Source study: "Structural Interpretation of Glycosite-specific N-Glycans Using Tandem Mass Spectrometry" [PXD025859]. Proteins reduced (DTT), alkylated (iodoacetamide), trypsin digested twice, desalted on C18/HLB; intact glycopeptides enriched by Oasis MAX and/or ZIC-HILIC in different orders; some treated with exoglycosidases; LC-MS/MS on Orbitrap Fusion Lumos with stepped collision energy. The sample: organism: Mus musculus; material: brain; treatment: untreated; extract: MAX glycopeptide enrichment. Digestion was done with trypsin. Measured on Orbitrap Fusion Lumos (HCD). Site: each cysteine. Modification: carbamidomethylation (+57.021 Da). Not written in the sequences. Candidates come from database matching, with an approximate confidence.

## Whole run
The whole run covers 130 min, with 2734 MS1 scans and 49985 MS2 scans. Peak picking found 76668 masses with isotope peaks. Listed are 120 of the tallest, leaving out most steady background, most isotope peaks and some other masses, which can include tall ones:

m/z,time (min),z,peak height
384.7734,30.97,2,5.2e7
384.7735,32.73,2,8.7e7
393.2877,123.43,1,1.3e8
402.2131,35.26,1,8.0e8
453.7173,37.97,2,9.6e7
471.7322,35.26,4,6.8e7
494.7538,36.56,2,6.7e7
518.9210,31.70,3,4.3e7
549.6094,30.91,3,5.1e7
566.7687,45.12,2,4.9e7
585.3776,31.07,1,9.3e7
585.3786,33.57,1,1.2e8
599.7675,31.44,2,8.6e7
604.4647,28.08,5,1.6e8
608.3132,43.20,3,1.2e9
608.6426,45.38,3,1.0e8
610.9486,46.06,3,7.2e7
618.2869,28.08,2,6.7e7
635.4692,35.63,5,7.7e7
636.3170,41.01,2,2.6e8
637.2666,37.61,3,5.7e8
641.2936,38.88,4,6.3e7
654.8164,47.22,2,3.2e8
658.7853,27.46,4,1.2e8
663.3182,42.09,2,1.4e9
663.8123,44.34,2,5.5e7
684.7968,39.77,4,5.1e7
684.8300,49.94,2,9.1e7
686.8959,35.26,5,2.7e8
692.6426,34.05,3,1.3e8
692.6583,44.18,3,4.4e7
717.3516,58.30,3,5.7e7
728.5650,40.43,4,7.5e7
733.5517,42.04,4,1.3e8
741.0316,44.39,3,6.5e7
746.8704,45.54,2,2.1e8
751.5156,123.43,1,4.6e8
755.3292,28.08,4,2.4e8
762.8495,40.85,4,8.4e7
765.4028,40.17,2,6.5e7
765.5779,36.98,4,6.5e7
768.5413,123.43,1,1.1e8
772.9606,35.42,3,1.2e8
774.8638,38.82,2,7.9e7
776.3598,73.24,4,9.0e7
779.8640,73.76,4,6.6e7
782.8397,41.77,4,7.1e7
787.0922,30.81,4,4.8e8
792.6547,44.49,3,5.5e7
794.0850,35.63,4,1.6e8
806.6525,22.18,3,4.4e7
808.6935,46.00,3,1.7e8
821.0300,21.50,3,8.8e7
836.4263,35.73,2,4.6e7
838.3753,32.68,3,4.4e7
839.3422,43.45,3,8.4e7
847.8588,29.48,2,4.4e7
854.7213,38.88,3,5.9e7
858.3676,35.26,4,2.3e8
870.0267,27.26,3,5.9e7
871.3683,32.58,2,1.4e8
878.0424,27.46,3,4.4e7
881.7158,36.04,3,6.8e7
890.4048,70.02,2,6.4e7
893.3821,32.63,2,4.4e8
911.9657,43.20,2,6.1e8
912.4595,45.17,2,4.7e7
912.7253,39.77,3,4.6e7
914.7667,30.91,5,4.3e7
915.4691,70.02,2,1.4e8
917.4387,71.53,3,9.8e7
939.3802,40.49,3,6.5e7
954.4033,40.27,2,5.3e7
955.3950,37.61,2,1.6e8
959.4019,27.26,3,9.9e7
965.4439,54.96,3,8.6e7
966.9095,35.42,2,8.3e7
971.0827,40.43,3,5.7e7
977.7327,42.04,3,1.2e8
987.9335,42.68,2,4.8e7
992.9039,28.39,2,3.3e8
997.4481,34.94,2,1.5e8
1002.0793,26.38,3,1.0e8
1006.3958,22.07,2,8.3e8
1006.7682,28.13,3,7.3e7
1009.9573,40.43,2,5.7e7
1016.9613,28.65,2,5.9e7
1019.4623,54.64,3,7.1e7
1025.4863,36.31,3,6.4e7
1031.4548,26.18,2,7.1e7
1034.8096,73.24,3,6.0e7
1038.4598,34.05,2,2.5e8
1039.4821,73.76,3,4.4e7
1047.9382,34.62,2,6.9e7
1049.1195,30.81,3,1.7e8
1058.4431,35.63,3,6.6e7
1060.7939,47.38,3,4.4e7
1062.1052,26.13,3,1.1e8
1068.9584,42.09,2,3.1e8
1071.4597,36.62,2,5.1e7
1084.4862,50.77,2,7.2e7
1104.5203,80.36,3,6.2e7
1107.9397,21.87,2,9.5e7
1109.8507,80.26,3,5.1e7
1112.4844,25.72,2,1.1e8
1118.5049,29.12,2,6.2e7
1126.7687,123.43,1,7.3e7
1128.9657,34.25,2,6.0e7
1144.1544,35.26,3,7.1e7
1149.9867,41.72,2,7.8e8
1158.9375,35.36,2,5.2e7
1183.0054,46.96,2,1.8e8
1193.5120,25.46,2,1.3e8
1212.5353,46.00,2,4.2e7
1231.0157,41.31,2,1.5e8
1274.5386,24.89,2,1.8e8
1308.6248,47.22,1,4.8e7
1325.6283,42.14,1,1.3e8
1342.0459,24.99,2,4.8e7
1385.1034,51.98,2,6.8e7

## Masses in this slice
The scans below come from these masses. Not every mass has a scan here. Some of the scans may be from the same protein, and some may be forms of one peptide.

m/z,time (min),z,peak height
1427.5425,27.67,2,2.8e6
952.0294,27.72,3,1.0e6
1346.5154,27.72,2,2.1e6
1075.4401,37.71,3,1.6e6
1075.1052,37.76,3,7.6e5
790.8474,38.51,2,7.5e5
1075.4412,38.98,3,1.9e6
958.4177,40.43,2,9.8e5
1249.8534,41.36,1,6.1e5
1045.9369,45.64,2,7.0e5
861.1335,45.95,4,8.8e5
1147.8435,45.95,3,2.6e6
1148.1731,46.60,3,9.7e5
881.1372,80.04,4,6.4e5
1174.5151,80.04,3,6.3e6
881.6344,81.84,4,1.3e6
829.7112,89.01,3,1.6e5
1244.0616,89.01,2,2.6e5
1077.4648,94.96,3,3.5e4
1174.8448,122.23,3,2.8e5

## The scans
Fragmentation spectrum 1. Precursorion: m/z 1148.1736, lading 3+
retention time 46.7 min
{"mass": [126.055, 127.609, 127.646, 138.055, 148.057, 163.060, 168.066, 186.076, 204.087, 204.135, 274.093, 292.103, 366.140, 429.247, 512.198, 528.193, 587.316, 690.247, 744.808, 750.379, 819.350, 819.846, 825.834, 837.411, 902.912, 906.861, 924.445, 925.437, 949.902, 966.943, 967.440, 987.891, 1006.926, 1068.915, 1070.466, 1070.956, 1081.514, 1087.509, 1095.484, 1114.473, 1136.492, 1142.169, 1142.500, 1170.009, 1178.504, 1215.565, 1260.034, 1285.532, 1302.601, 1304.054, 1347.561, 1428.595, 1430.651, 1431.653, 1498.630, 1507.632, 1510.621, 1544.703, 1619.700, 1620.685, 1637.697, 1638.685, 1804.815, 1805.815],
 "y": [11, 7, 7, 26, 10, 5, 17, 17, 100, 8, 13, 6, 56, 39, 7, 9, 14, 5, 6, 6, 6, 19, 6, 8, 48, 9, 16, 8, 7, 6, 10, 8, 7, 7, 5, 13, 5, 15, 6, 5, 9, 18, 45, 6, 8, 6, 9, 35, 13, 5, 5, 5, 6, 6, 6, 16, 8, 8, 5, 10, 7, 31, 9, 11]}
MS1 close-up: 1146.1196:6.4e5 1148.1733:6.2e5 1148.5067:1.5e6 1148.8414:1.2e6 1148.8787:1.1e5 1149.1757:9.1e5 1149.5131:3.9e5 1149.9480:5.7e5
Hits:
1) ASYSSGYQSHQGQQ[Deamidated]QPYNQSQYSSYGTPQGK (prob. 25%)
2) ASYSSGYQSHQGQ[Deamidated]QQPYNQSQYSSYGTPQGK (prob. 20%)
3) ASYSSGYQSHQ[Deamidated]GQQQPYNQSQYSSYGTPQGK (prob. 20%)
4) ASYSSGYQ[Deamidated]SHQGQQQPYNQSQYSSYGTPQGK (prob. 20%)
Localization is not certain.
Source protein: Interleukin enhancer-binding factor 3 (Ilf3, Q9Z1X4)
Labelled peaks, taking the likeliest candidate:
y2 204.135
y4 429.247
y6 587.316
y7 750.379
b15++ 819.846
y8 837.411
y16++ 902.912
y9 924.445
b17++ 949.902
y17++ 966.943
y17++ isotope 967.440
b18++ 1006.926
b19++ 1070.956
y10 1087.509
y19++ 1095.484
b20++ 1114.473
precursor-H2O+++ 1142.169
precursor-NH3+++ 1142.500
b21++ 1178.504
y11 1215.565
b22++ 1260.034
y12 1302.601
b25++ 1428.595
y13 1430.651
y13 isotope 1431.653
b27-H2O++ 1498.630
b27++ 1507.632
b14 1510.621
y14 1544.703
b15-H2O 1620.685
b15 1638.685
y16 1804.815
y16 isotope 1805.815

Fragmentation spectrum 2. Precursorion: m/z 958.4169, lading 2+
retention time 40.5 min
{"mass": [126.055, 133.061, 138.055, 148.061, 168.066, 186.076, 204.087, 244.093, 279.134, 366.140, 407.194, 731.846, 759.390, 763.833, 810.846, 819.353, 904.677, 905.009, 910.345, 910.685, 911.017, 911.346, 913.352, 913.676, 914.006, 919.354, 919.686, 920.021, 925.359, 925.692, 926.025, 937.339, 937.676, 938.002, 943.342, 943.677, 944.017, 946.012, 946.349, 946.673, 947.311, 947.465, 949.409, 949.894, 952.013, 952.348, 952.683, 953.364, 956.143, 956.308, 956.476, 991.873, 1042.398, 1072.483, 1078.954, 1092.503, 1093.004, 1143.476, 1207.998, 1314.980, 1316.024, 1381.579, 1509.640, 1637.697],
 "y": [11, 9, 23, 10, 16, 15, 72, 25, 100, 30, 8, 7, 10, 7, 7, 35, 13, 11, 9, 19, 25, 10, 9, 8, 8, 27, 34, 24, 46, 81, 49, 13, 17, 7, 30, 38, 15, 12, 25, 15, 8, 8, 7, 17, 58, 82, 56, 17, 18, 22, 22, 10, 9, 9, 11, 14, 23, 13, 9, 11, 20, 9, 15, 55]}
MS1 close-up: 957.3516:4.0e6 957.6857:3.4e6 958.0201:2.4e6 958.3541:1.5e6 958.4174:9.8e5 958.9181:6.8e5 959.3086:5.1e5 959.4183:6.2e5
Hits:
1) ASYSSGYQSHQGQQQPY (prob. 55%)
Source protein: Interleukin enhancer-binding factor 3 (Ilf3, Q9Z1X4), if the peptide is right
Labelled peaks:
y2 279.134
y3 407.194
b15-NH3++ 810.846
b15++ 819.353
precursor-H2O++ 949.409
precursor-NH3++ 949.894
y9 1072.483
b13 1381.579
b14 1509.640
b15 1637.697

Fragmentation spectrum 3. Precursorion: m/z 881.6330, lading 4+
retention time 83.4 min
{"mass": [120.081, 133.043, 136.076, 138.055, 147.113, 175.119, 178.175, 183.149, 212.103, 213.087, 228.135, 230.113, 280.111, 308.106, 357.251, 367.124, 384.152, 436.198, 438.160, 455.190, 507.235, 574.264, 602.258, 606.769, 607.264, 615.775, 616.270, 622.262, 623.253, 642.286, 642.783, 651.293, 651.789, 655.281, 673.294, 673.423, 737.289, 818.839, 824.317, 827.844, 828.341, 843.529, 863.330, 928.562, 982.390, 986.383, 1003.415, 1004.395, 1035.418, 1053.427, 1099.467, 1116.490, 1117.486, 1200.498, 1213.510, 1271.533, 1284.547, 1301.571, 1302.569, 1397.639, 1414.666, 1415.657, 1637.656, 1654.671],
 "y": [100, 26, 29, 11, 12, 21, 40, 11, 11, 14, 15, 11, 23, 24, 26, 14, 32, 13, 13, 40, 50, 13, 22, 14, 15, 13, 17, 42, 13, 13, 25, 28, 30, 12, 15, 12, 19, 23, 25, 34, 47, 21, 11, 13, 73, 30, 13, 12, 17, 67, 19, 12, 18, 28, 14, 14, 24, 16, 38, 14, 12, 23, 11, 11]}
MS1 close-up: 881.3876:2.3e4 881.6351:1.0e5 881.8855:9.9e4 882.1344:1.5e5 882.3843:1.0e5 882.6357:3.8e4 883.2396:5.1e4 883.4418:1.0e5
Hits:
1) QTFTGHESDINAICFFPN[Deamidated]GNAFATGSDDATCR picked at isotope +1 (prob. 90%)
Source protein: Guanine nucleotide-binding protein G(I)/G(S)/G(T) subunit beta-1 (Gnb1, P62874)
Labelled peaks:
imm. F 120.081
imm. C(cam) 133.043
y1 175.119
b2-H2O 212.103
b2-NH3 213.087
int IN 228.135
b2 230.113
int CF-CO 280.111
int CF 308.106
int PN[Deamidated]GN 384.152
y3 436.198
int PN[Deamidated]GNA 455.190
y4 507.235
int PN[Deamidated]GNAF 602.258
b11-H2O++ 606.769
b11-NH3++ 607.264
b11++ 615.775
y5 622.262
b12-H2O++ 642.286
b12-NH3++ 642.783
b12++ 651.293
b12++ isotope 651.789
b6-NH3 655.281
y6 737.289
y16-H2O++ 818.839
y7 824.317
y16++ 827.844
y16++ isotope 828.341
y8-H2O 863.330
y9 982.390
b9-NH3 986.383
b9 1003.415
y10-H2O 1035.418
y10 1053.427
b10-NH3 1099.467
b10 1116.490
b20-H2O++ 1117.486
y11 1200.498
b11-NH3 1213.510
y12 1271.533
b12-NH3 1284.547
b12 1301.571
b12 isotope 1302.569
b13-NH3 1397.639
b13 1414.666
b13 isotope 1415.657
y16-NH3 1637.656
y16 1654.671

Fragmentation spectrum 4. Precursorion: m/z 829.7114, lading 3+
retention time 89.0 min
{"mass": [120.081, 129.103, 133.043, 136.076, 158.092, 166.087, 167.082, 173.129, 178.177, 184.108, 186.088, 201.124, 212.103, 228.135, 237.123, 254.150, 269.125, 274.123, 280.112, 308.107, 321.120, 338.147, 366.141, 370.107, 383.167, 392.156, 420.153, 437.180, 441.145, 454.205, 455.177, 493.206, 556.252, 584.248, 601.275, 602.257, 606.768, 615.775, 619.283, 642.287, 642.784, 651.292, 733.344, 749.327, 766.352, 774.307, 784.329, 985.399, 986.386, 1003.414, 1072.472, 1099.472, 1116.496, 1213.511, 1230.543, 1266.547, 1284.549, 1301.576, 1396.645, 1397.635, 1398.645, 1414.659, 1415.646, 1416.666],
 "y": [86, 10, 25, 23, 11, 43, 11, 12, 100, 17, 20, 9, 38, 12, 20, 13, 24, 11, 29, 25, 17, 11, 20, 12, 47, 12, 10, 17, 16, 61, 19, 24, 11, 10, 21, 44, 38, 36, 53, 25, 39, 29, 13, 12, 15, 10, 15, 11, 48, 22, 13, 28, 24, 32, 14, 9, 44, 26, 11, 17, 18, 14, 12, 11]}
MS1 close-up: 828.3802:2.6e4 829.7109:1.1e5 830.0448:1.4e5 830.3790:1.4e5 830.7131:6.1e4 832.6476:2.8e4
Hits:
1) QTFTGHESDINAICFFPNGNAF (prob. 90%)
Source protein: Guanine nucleotide-binding protein G(I)/G(S)/G(T) subunit beta-1 (Gnb1, P62874)
Labelled peaks:
imm. F 120.081
imm. C(cam) 133.043
int NA-CO 158.092
y1 166.087
int NA 186.088
b2-H2O 212.103
int IN 228.135
y2 237.123
int PNG 269.125
int IC 274.123
int CF-CO 280.112
int CF 308.107
int PNGN 383.167
int PNGNA 454.205
int CFF 455.177
b9-H2O++ 493.206
y6-NH3 602.257
b11-H2O++ 606.768
b11++ 615.775
y6 619.283
b12-H2O++ 642.287
b12-NH3++ 642.784
b12++ 651.292
y7-NH3 749.327
y7 766.352
b7-NH3 784.329
b9-H2O 985.399
b9-NH3 986.386
b9 1003.414
b10-NH3 1099.472
b10 1116.496
b11-NH3 1213.511
b11 1230.543
b12-NH3 1284.549
b12 1301.576
b13-H2O 1396.645
b13-NH3 1397.635
b13-NH3 isotope 1398.645
b13 1414.659

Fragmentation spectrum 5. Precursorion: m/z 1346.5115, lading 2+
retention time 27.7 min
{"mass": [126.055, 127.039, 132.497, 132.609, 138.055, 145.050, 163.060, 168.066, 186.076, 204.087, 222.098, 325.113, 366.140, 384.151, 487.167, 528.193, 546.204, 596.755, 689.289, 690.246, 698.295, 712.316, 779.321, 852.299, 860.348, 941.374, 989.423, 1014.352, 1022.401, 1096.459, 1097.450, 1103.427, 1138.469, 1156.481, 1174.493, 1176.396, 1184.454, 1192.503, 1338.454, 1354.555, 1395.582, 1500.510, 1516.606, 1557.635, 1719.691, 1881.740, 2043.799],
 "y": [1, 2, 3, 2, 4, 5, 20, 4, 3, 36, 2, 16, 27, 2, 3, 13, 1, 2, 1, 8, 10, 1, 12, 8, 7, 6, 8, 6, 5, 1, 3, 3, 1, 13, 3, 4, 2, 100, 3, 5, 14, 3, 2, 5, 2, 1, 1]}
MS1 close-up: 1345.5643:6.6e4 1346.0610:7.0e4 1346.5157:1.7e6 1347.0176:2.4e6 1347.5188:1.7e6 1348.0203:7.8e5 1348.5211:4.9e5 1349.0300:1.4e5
Hits: no confident match

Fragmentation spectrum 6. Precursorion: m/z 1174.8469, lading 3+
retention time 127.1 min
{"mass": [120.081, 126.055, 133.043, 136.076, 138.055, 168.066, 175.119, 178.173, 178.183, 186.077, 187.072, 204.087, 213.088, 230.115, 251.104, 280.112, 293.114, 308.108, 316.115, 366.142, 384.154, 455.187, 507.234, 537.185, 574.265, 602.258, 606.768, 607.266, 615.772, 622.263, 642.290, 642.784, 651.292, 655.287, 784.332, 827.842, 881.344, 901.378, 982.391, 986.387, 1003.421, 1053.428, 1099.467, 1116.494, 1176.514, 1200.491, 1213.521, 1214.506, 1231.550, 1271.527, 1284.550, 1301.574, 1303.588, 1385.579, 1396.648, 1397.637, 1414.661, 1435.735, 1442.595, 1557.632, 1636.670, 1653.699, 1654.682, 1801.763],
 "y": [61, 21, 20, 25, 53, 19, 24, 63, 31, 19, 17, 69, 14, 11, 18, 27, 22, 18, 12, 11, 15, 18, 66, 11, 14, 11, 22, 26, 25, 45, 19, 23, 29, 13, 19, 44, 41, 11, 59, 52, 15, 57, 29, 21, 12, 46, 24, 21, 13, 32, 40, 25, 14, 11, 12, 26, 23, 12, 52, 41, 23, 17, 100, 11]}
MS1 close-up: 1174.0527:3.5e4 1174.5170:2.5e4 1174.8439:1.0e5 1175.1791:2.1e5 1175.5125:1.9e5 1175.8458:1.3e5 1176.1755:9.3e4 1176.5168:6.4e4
Against scan 4, the neutral mass is about 1035.41 Da heavier. The peaks in common include scan 4's b9, b10, b11++, b12, b12++ and b13. Moved by the same mass: scan 4's y6 to 1654.682 (y16 here), y7 to 1801.763 (y17 here).
Hits:
1) QTFTGHESDINAICFFPN[Deamidated]GNAFATGSDDATCR (prob. 98%)
Source protein: Guanine nucleotide-binding protein G(I)/G(S)/G(T) subunit beta-1 (Gnb1, P62874)
Labelled peaks:
imm. F 120.081
imm. C(cam) 133.043
y1 175.119
int DA 187.072
b2-NH3 213.088
b2 230.115
int CF-CO 280.112
int CF 308.108
int PN[Deamidated]GN 384.154
int PN[Deamidated]GNA 455.187
y4 507.234
int PN[Deamidated]GNAF 602.258
b11-H2O++ 606.768
b11-NH3++ 607.266
b11++ 615.772
y5 622.263
b12-H2O++ 642.290
b12-NH3++ 642.784
b12++ 651.292
b6-NH3 655.287
b7-NH3 784.332
y16++ 827.842
y8 881.344
y17++ 901.378
y9 982.391
b9-NH3 986.387
b9 1003.421
y10 1053.428
b10-NH3 1099.467
b10 1116.494
y11 1200.491
b11-NH3 1213.521
y12 1271.527
b12-NH3 1284.550
b12 1301.574
y13 1385.579
b13-H2O 1396.648
b13-NH3 1397.637
b13 1414.661
y14 1442.595
y15 1557.632
y16-H2O 1636.670
y16 1654.682
y17 1801.763

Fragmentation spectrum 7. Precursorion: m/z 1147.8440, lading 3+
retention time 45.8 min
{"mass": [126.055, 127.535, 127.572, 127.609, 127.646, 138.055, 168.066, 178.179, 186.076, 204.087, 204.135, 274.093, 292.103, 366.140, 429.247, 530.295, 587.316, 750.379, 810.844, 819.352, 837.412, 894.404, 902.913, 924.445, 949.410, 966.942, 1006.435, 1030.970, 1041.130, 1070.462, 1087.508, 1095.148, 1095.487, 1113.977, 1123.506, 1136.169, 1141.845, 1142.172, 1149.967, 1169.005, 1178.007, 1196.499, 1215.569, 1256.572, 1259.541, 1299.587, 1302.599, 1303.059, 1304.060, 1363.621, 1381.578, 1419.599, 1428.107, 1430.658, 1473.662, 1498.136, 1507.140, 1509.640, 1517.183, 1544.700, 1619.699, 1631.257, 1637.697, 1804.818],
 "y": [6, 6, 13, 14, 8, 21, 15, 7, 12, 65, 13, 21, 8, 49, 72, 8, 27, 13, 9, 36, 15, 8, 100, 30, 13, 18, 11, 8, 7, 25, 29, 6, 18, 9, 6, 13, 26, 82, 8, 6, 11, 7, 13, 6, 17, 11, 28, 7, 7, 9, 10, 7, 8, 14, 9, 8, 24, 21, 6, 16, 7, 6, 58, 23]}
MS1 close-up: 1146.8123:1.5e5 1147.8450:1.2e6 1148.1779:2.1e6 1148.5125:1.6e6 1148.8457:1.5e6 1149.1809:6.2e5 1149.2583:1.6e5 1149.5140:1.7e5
Hits:
1) ASYSSGYQSHQGQQQPYNQSQYSSYGTPQGK (prob. 99%)
Source protein: Interleukin enhancer-binding factor 3 (Ilf3, Q9Z1X4)
Labelled peaks:
y2 204.135
y4 429.247
y5 530.295
y6 587.316
y7 750.379
b15-NH3++ 810.844
b15++ 819.352
y8 837.412
y16-NH3++ 894.404
y16++ 902.913
y9 924.445
b17++ 949.410
y17++ 966.942
b18++ 1006.435
y18++ 1030.970
b19++ 1070.462
y10 1087.508
y29+++ 1095.148
y29+++ isotope 1095.487
b20++ 1113.977
y20++ 1123.506
precursor-H2O+++ 1141.845
precursor-NH3+++ 1142.172
b21-H2O++ 1169.005
b21++ 1178.007
b11 1196.499
y11 1215.569
b22++ 1259.541
y23++ 1299.587
y12 1302.599
b23++ 1303.059
y24++ 1363.621
b13 1381.578
b25-NH3++ 1419.599
b25++ 1428.107
y13 1430.658
y26++ 1473.662
b27-H2O++ 1498.136
b27++ 1507.140
b14 1509.640
y27++ 1517.183
y14 1544.700
b29++ 1619.699
b15 1637.697
y16 1804.818

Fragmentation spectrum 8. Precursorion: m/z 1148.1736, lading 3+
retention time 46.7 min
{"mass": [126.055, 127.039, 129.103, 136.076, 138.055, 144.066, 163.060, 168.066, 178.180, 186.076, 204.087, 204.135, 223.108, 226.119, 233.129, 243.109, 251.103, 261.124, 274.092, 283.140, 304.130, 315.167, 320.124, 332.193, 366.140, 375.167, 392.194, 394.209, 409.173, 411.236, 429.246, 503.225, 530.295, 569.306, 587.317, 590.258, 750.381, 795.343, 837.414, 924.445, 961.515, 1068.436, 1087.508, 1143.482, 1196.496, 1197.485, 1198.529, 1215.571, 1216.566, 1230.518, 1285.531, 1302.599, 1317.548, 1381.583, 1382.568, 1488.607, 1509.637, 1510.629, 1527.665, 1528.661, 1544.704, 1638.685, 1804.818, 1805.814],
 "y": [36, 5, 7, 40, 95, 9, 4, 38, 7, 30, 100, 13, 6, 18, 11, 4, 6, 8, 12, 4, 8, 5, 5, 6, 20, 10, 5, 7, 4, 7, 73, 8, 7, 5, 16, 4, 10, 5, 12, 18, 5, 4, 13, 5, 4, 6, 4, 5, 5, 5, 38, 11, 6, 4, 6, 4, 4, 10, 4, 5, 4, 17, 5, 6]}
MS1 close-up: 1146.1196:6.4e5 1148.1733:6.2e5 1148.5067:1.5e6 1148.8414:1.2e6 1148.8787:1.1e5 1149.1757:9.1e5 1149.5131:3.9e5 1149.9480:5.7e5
Hits:
1) ASYSSGYQSHQ[Deamidated]GQQQPYNQSQYSSYGTPQGK (prob. 25%)
2) ASYSSGYQSHQGQQ[Deamidated]QPYNQSQYSSYGTPQGK (prob. 25%)
3) ASYSSGYQSHQGQQQ[Deamidated]PYNQSQYSSYGTPQGK (prob. 20%)
4) ASYSSGYQSHQGQ[Deamidated]QQPYNQSQYSSYGTPQGK (prob. 20%)
Localization is not certain.
Source protein: Interleukin enhancer-binding factor 3 (Ilf3, Q9Z1X4)
Labelled peaks, taking the likeliest candidate:
y1-H2O 129.103
imm. Y 136.076
y2 204.135
int PQG 283.140
b3-H2O 304.130
y3-NH3 315.167
y3 332.193
int PYN 375.167
b4 409.173
y4-H2O 411.236
y4 429.246
int QPYN 503.225
y5 530.295
y6-H2O 569.306
y6 587.317
int PYNQS 590.258
y7 750.381
y8 837.414
y9 924.445
b10 1068.436
y10 1087.508
b11 1197.485
y11 1215.571
y11 isotope 1216.566
y12 1302.599
b13 1382.568
b14 1510.629
y14-NH3 1527.665
y14-NH3 isotope 1528.661
y14 1544.704
b15 1638.685
y16 1804.818
y16 isotope 1805.814

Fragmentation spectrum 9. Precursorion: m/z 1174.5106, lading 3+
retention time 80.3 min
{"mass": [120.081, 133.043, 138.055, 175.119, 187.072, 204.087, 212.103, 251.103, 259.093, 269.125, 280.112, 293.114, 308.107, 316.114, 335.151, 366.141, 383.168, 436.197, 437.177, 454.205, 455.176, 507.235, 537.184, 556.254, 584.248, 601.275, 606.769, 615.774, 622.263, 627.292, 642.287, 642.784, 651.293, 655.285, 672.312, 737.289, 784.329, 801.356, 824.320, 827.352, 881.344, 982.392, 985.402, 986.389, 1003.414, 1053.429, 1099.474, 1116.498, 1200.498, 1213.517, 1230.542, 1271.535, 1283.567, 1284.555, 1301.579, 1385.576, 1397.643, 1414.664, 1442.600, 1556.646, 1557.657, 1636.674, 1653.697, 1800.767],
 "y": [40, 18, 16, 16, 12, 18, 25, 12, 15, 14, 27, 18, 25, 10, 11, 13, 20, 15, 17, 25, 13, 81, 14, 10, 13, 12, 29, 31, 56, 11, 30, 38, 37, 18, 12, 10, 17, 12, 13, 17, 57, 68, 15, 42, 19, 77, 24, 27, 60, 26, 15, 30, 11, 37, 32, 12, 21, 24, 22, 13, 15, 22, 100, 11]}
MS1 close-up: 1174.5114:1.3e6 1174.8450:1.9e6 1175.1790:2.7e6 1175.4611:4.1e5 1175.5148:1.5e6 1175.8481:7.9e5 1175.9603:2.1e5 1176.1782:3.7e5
Against scan 6, the neutral mass is about 1.01 Da lighter. Recurring here: that scan's y5, y8, y9, y10, y11, y12, y13 and y14. Moved by the same mass, divided by the ion's charge: scan 6's y15 to 1556.646, y16 to 1653.697, y16++ to 827.352, y17 to 1800.767.
Hits:
1) QTFTGHESDINAICFFPNGNAFATGSDDATCR (prob. 99%)
Source protein: Guanine nucleotide-binding protein G(I)/G(S)/G(T) subunit beta-1 (Gnb1, P62874)
Labelled peaks:
imm. F 120.081
imm. C(cam) 133.043
y1 175.119
int DA 187.072
b2-H2O 212.103
int PNG 269.125
int CF-CO 280.112
int CF 308.107
y2 335.151
int PNGN 383.168
y3 436.197
int PNGNA 454.205
int CFF 455.176
y4 507.235
int PNGNAF 601.275
b11-H2O++ 606.769
b11++ 615.774
y5 622.263
b12-H2O++ 642.287
b12-NH3++ 642.784
b12++ 651.293
b6-NH3 655.285
b6 672.312
y6 737.289
b7-NH3 784.329
b7 801.356
y7 824.320
y16++ 827.352
y8 881.344
y9 982.392
b9-H2O 985.402
b9-NH3 986.389
b9 1003.414
y10 1053.429
b10-NH3 1099.474
b10 1116.498
y11 1200.498
b11-NH3 1213.517
b11 1230.542
y12 1271.535
b12-H2O 1283.567
b12-NH3 1284.555
b12 1301.579
y13 1385.576
b13-NH3 1397.643
b13 1414.664
y14 1442.600
y15 1556.646
b14-NH3 1557.657
y16-NH3 1636.674
y16 1653.697
y17 1800.767

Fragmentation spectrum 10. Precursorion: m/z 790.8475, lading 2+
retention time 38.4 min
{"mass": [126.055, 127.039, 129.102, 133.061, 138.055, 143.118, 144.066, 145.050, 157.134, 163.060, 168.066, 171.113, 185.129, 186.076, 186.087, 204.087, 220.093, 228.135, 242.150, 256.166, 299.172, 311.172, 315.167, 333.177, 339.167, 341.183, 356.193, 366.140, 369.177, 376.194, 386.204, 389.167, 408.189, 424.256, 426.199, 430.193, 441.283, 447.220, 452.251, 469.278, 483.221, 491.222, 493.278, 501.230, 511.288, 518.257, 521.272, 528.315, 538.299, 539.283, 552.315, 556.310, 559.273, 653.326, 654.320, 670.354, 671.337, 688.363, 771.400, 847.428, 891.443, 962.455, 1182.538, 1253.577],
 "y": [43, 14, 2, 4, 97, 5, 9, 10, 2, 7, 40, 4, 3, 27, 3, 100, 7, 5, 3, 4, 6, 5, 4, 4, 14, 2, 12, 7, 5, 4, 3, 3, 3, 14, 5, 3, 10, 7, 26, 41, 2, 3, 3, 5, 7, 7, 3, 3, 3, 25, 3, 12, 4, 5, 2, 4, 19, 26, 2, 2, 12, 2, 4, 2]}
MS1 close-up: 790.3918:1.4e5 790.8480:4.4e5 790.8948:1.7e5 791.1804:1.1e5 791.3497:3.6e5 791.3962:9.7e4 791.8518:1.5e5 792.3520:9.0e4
Hits: not identified

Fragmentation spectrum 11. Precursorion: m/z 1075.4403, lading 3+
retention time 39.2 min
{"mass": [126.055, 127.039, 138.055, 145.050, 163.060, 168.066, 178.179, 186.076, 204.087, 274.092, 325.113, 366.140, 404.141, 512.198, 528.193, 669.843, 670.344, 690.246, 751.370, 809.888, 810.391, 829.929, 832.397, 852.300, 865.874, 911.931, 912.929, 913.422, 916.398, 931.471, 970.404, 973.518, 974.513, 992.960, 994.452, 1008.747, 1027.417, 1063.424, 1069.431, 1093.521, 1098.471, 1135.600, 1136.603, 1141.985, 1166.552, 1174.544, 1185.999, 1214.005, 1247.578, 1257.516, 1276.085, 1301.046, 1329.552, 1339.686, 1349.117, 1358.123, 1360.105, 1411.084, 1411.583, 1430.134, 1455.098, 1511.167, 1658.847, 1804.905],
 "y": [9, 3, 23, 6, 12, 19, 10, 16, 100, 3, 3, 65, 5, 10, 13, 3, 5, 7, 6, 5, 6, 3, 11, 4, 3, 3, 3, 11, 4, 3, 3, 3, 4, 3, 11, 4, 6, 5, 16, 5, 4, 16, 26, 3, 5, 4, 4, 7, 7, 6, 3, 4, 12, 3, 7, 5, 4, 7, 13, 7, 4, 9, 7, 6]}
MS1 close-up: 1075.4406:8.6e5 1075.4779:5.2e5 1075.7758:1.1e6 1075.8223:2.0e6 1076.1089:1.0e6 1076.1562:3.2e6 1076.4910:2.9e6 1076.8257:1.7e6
Hits:
1) SGGN[Deamidated]SYGSSGSSSYNTGSHGGYGTGSGGSSSYQGK (prob. 75%)
Source protein: Interleukin enhancer-binding factor 3 (Ilf3, Q9Z1X4), if the peptide is right
Labelled peaks:
b5 404.141
y19++ 865.874
y20++ 916.398
y33+++ 1027.417
precursor-H2O+++ 1069.431
y23++ 1098.471
y24++ 1141.985
y26++ 1214.005
y27++ 1257.516
y28++ 1301.046
y29++ 1329.552
y30++ 1411.084
y30++ isotope 1411.583

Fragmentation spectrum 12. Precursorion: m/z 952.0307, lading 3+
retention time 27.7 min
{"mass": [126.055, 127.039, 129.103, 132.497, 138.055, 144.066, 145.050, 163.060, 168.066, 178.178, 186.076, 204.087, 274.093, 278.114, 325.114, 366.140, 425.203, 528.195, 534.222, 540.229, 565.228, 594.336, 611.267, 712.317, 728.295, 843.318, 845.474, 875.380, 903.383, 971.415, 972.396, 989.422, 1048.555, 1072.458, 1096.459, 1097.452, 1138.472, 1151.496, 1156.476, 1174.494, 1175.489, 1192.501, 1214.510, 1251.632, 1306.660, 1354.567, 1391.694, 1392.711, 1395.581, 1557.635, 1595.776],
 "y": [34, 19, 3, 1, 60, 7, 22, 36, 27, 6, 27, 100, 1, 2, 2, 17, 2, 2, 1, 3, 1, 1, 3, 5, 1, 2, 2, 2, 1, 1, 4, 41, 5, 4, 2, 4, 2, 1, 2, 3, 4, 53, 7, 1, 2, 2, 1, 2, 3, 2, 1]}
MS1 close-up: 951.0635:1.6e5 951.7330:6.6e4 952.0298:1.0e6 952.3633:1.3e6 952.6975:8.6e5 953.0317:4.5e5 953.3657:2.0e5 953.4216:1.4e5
Hits:
1) NYTADYDK with an N-glycan of about 1865 Da, composition not settled (prob. 90%)
Source protein: Erlin-1 (Erlin1, Q91X78) (or a close relative)
Labelled peaks:
y1-H2O 129.103
HexNAc fragment oxonium 138.055
HexNAc fragment oxonium 144.066
HexNAc-2H2O oxonium 168.066
HexNAc-H2O oxonium 186.076
HexNAc oxonium 204.087
b2 278.114
HexHexNAc oxonium 366.140
y3 425.203
Hex2HexNAc oxonium 528.195
y4 540.229
b5 565.228
y5 611.267
y6 712.317
b6 728.295
b7 843.318
y7 875.380
Y0 989.422
Y1 1192.501
Y2 1395.581
Y3 1557.635

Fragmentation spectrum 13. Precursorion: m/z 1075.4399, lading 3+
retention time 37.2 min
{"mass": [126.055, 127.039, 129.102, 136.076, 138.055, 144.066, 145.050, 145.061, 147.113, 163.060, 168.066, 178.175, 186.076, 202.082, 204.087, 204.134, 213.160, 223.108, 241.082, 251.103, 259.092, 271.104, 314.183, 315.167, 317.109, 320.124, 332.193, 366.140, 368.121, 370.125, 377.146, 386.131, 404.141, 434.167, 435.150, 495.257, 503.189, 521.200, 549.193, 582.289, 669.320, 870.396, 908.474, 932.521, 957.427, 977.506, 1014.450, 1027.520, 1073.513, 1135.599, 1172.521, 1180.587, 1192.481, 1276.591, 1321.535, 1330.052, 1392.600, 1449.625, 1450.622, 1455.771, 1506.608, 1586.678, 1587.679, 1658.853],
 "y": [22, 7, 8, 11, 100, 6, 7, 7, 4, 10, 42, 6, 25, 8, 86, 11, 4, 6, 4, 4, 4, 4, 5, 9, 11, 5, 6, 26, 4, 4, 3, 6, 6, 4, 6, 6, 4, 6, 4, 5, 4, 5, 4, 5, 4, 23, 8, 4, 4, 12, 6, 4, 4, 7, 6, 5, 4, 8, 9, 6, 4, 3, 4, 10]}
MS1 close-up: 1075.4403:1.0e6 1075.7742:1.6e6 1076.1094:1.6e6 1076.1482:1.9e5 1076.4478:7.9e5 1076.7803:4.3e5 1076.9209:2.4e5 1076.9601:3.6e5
Hits:
1) SGGN[Deamidated]SYGSSGSSSYNTGSHGGYGTGSGGSSSYQGK (prob. 98%)
Source protein: Interleukin enhancer-binding factor 3 (Ilf3, Q9Z1X4)
Labelled peaks:
y1-H2O 129.102
imm. Y 136.076
b2 145.061
y1 147.113
b3 202.082
y2 204.134
y3-H2O 314.183
y3-NH3 315.167
b4 317.109
y3 332.193
b5-H2O 386.131
b5 404.141
y4 495.257
b6-H2O 549.193
y5 582.289
y6 669.320
y9 870.396
y10 957.427
y11 1014.450
y13 1172.521
y15 1392.600
y16 1449.625
y16 isotope 1450.622
y17 1586.678
y17 isotope 1587.679

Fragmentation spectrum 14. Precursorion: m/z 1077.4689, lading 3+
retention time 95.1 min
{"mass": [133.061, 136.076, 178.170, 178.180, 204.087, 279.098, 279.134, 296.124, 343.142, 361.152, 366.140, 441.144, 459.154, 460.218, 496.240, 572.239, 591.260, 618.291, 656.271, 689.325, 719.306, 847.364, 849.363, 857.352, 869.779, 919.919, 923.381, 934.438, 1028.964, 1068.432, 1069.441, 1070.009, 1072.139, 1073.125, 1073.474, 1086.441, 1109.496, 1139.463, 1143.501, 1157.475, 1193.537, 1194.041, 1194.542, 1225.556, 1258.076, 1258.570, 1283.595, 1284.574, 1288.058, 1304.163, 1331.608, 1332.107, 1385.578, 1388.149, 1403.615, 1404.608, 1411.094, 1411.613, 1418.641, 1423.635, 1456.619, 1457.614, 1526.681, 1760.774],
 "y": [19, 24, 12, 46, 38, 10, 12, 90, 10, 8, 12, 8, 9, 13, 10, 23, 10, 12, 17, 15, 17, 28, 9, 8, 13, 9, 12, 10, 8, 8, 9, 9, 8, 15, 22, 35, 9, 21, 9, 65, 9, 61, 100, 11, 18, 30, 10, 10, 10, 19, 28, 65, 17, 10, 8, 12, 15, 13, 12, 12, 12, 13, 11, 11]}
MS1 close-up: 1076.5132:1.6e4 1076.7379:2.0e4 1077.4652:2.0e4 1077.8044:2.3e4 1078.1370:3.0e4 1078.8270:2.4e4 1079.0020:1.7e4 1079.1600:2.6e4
Hits:
1) SSWVMTCAYAPSGNYVACGGLDNICSIYN (prob. 90%)
Source protein: Guanine nucleotide-binding protein G(I)/G(S)/G(T) subunit beta-1 (Gnb1, P62874) (or a close relative)
Labelled peaks:
y1 133.061
imm. Y 136.076
y2-NH3 279.098
y2 296.124
b3-H2O 343.142
b3 361.152
b4 460.218
y4 496.240
b5 591.260
int PSGNYV 618.291
y5 656.271
b8 923.381
b9-H2O 1068.432
b9-H2O isotope 1069.441
b9 1086.441
b10-H2O 1139.463
b10 1157.475
y11 1225.556
y12 1385.578
y13 1456.619
y13 isotope 1457.614

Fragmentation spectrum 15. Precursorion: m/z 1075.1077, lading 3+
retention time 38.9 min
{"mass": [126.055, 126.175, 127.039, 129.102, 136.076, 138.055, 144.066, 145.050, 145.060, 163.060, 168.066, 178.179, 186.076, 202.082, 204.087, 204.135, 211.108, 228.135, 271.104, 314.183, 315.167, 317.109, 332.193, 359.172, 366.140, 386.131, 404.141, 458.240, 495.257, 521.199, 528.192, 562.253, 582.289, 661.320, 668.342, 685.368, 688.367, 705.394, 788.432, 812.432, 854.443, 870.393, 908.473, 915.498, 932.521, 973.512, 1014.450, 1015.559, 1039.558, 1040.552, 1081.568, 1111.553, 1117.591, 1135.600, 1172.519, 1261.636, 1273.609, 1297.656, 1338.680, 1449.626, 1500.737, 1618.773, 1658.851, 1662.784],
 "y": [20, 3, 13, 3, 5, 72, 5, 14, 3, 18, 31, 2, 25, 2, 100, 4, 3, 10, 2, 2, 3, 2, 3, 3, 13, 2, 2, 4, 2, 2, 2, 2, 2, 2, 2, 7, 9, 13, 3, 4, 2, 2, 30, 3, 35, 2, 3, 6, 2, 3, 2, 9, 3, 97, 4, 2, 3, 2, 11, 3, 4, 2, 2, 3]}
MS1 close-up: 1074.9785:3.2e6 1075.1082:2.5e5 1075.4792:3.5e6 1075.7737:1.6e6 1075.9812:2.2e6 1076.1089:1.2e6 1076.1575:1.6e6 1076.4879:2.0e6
Compared with scan 13, the neutral mass is about 1.00 Da lighter. Recurring here: scan 13's y2, y3, y4, y5, y9, y11, y13 and y16.
Hits:
1) SGGNSYGSSGSSSYNTGSHGGYGTGSGGSSSYQGK (prob. 90%)
Source protein: Interleukin enhancer-binding factor 3 (Ilf3, Q9Z1X4)
Labelled peaks:
y1-H2O 129.102
imm. Y 136.076
b2 145.060
b3 202.082
y2 204.135
y3-H2O 314.183
y3-NH3 315.167
y3 332.193
b5-NH3 386.131
y4 495.257
y5 582.289
y9 870.393
y11 1014.450
y13 1172.519
y16 1449.626

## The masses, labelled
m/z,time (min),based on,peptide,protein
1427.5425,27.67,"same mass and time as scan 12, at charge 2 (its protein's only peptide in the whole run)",NYTADYDK carrying about 1865 Da of N-glycan of unsettled composition,Erlin1 (or a close relative) (rests on one peptide)
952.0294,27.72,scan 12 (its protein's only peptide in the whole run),NYTADYDK plus an N-glycan near 1865 Da; its composition is open,Erlin1 (or a close relative) (rests on one peptide)
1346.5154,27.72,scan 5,not assigned,-
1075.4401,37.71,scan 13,SGGN[Deamidated]SYGSSGSSSYNTGSHGGYGTGSGGSSSYQGK,Ilf3
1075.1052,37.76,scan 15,SGGNSYGSSGSSSYNTGSHGGYGTGSGGSSSYQGK,Ilf3
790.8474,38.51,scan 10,not assigned,-
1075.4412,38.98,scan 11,SGGN[Deamidated]SYGSSGSSSYNTGSHGGYGTGSGGSSSYQGK (uncertain),"Ilf3, if the peptide is right"
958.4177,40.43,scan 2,ASYSSGYQSHQGQQQPY (uncertain),"Ilf3, if the peptide is right"
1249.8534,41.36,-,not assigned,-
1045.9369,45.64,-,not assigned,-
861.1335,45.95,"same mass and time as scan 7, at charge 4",ASYSSGYQSHQGQQQPYNQSQYSSYGTPQGK,Ilf3
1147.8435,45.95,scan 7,ASYSSGYQSHQGQQQPYNQSQYSSYGTPQGK,Ilf3
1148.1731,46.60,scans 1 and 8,ASYSSGYQSHQ[Deamidated]GQQQPYNQSQYSSYGTPQGK (site uncertain),Ilf3
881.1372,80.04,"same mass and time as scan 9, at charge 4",QTFTGHESDINAICFFPNGNAFATGSDDATCR,Gnb1
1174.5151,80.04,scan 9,QTFTGHESDINAICFFPNGNAFATGSDDATCR,Gnb1
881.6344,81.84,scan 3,QTFTGHESDINAICFFPN[Deamidated]GNAFATGSDDATCR picked at isotope +1,Gnb1
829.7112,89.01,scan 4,QTFTGHESDINAICFFPNGNAF,Gnb1
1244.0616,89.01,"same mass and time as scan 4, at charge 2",QTFTGHESDINAICFFPNGNAF,Gnb1
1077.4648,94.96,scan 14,SSWVMTCAYAPSGNYVACGGLDNICSIYN,Gnb1 (or a close relative)
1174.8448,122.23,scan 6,QTFTGHESDINAICFFPN[Deamidated]GNAFATGSDDATCR,Gnb1

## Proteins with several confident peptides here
- Scans 1, 7, 8, 13 and 15: 2 peptides of Interleukin enhancer-binding factor 3 (Ilf3, Q9Z1X4). These scans cover residues 744-774 and 818-852 of its 898 residues. Scans 2 and 11 may belong here too.
- Scans 3, 4, 6, 9 and 14: 3 peptides of Guanine nucleotide-binding protein G(I)/G(S)/G(T) subunit beta-1 (Gnb1, P62874). These scans cover residues 97-125 and 220-251 of its 340 residues. 1 of the peptides could also come from a close relative.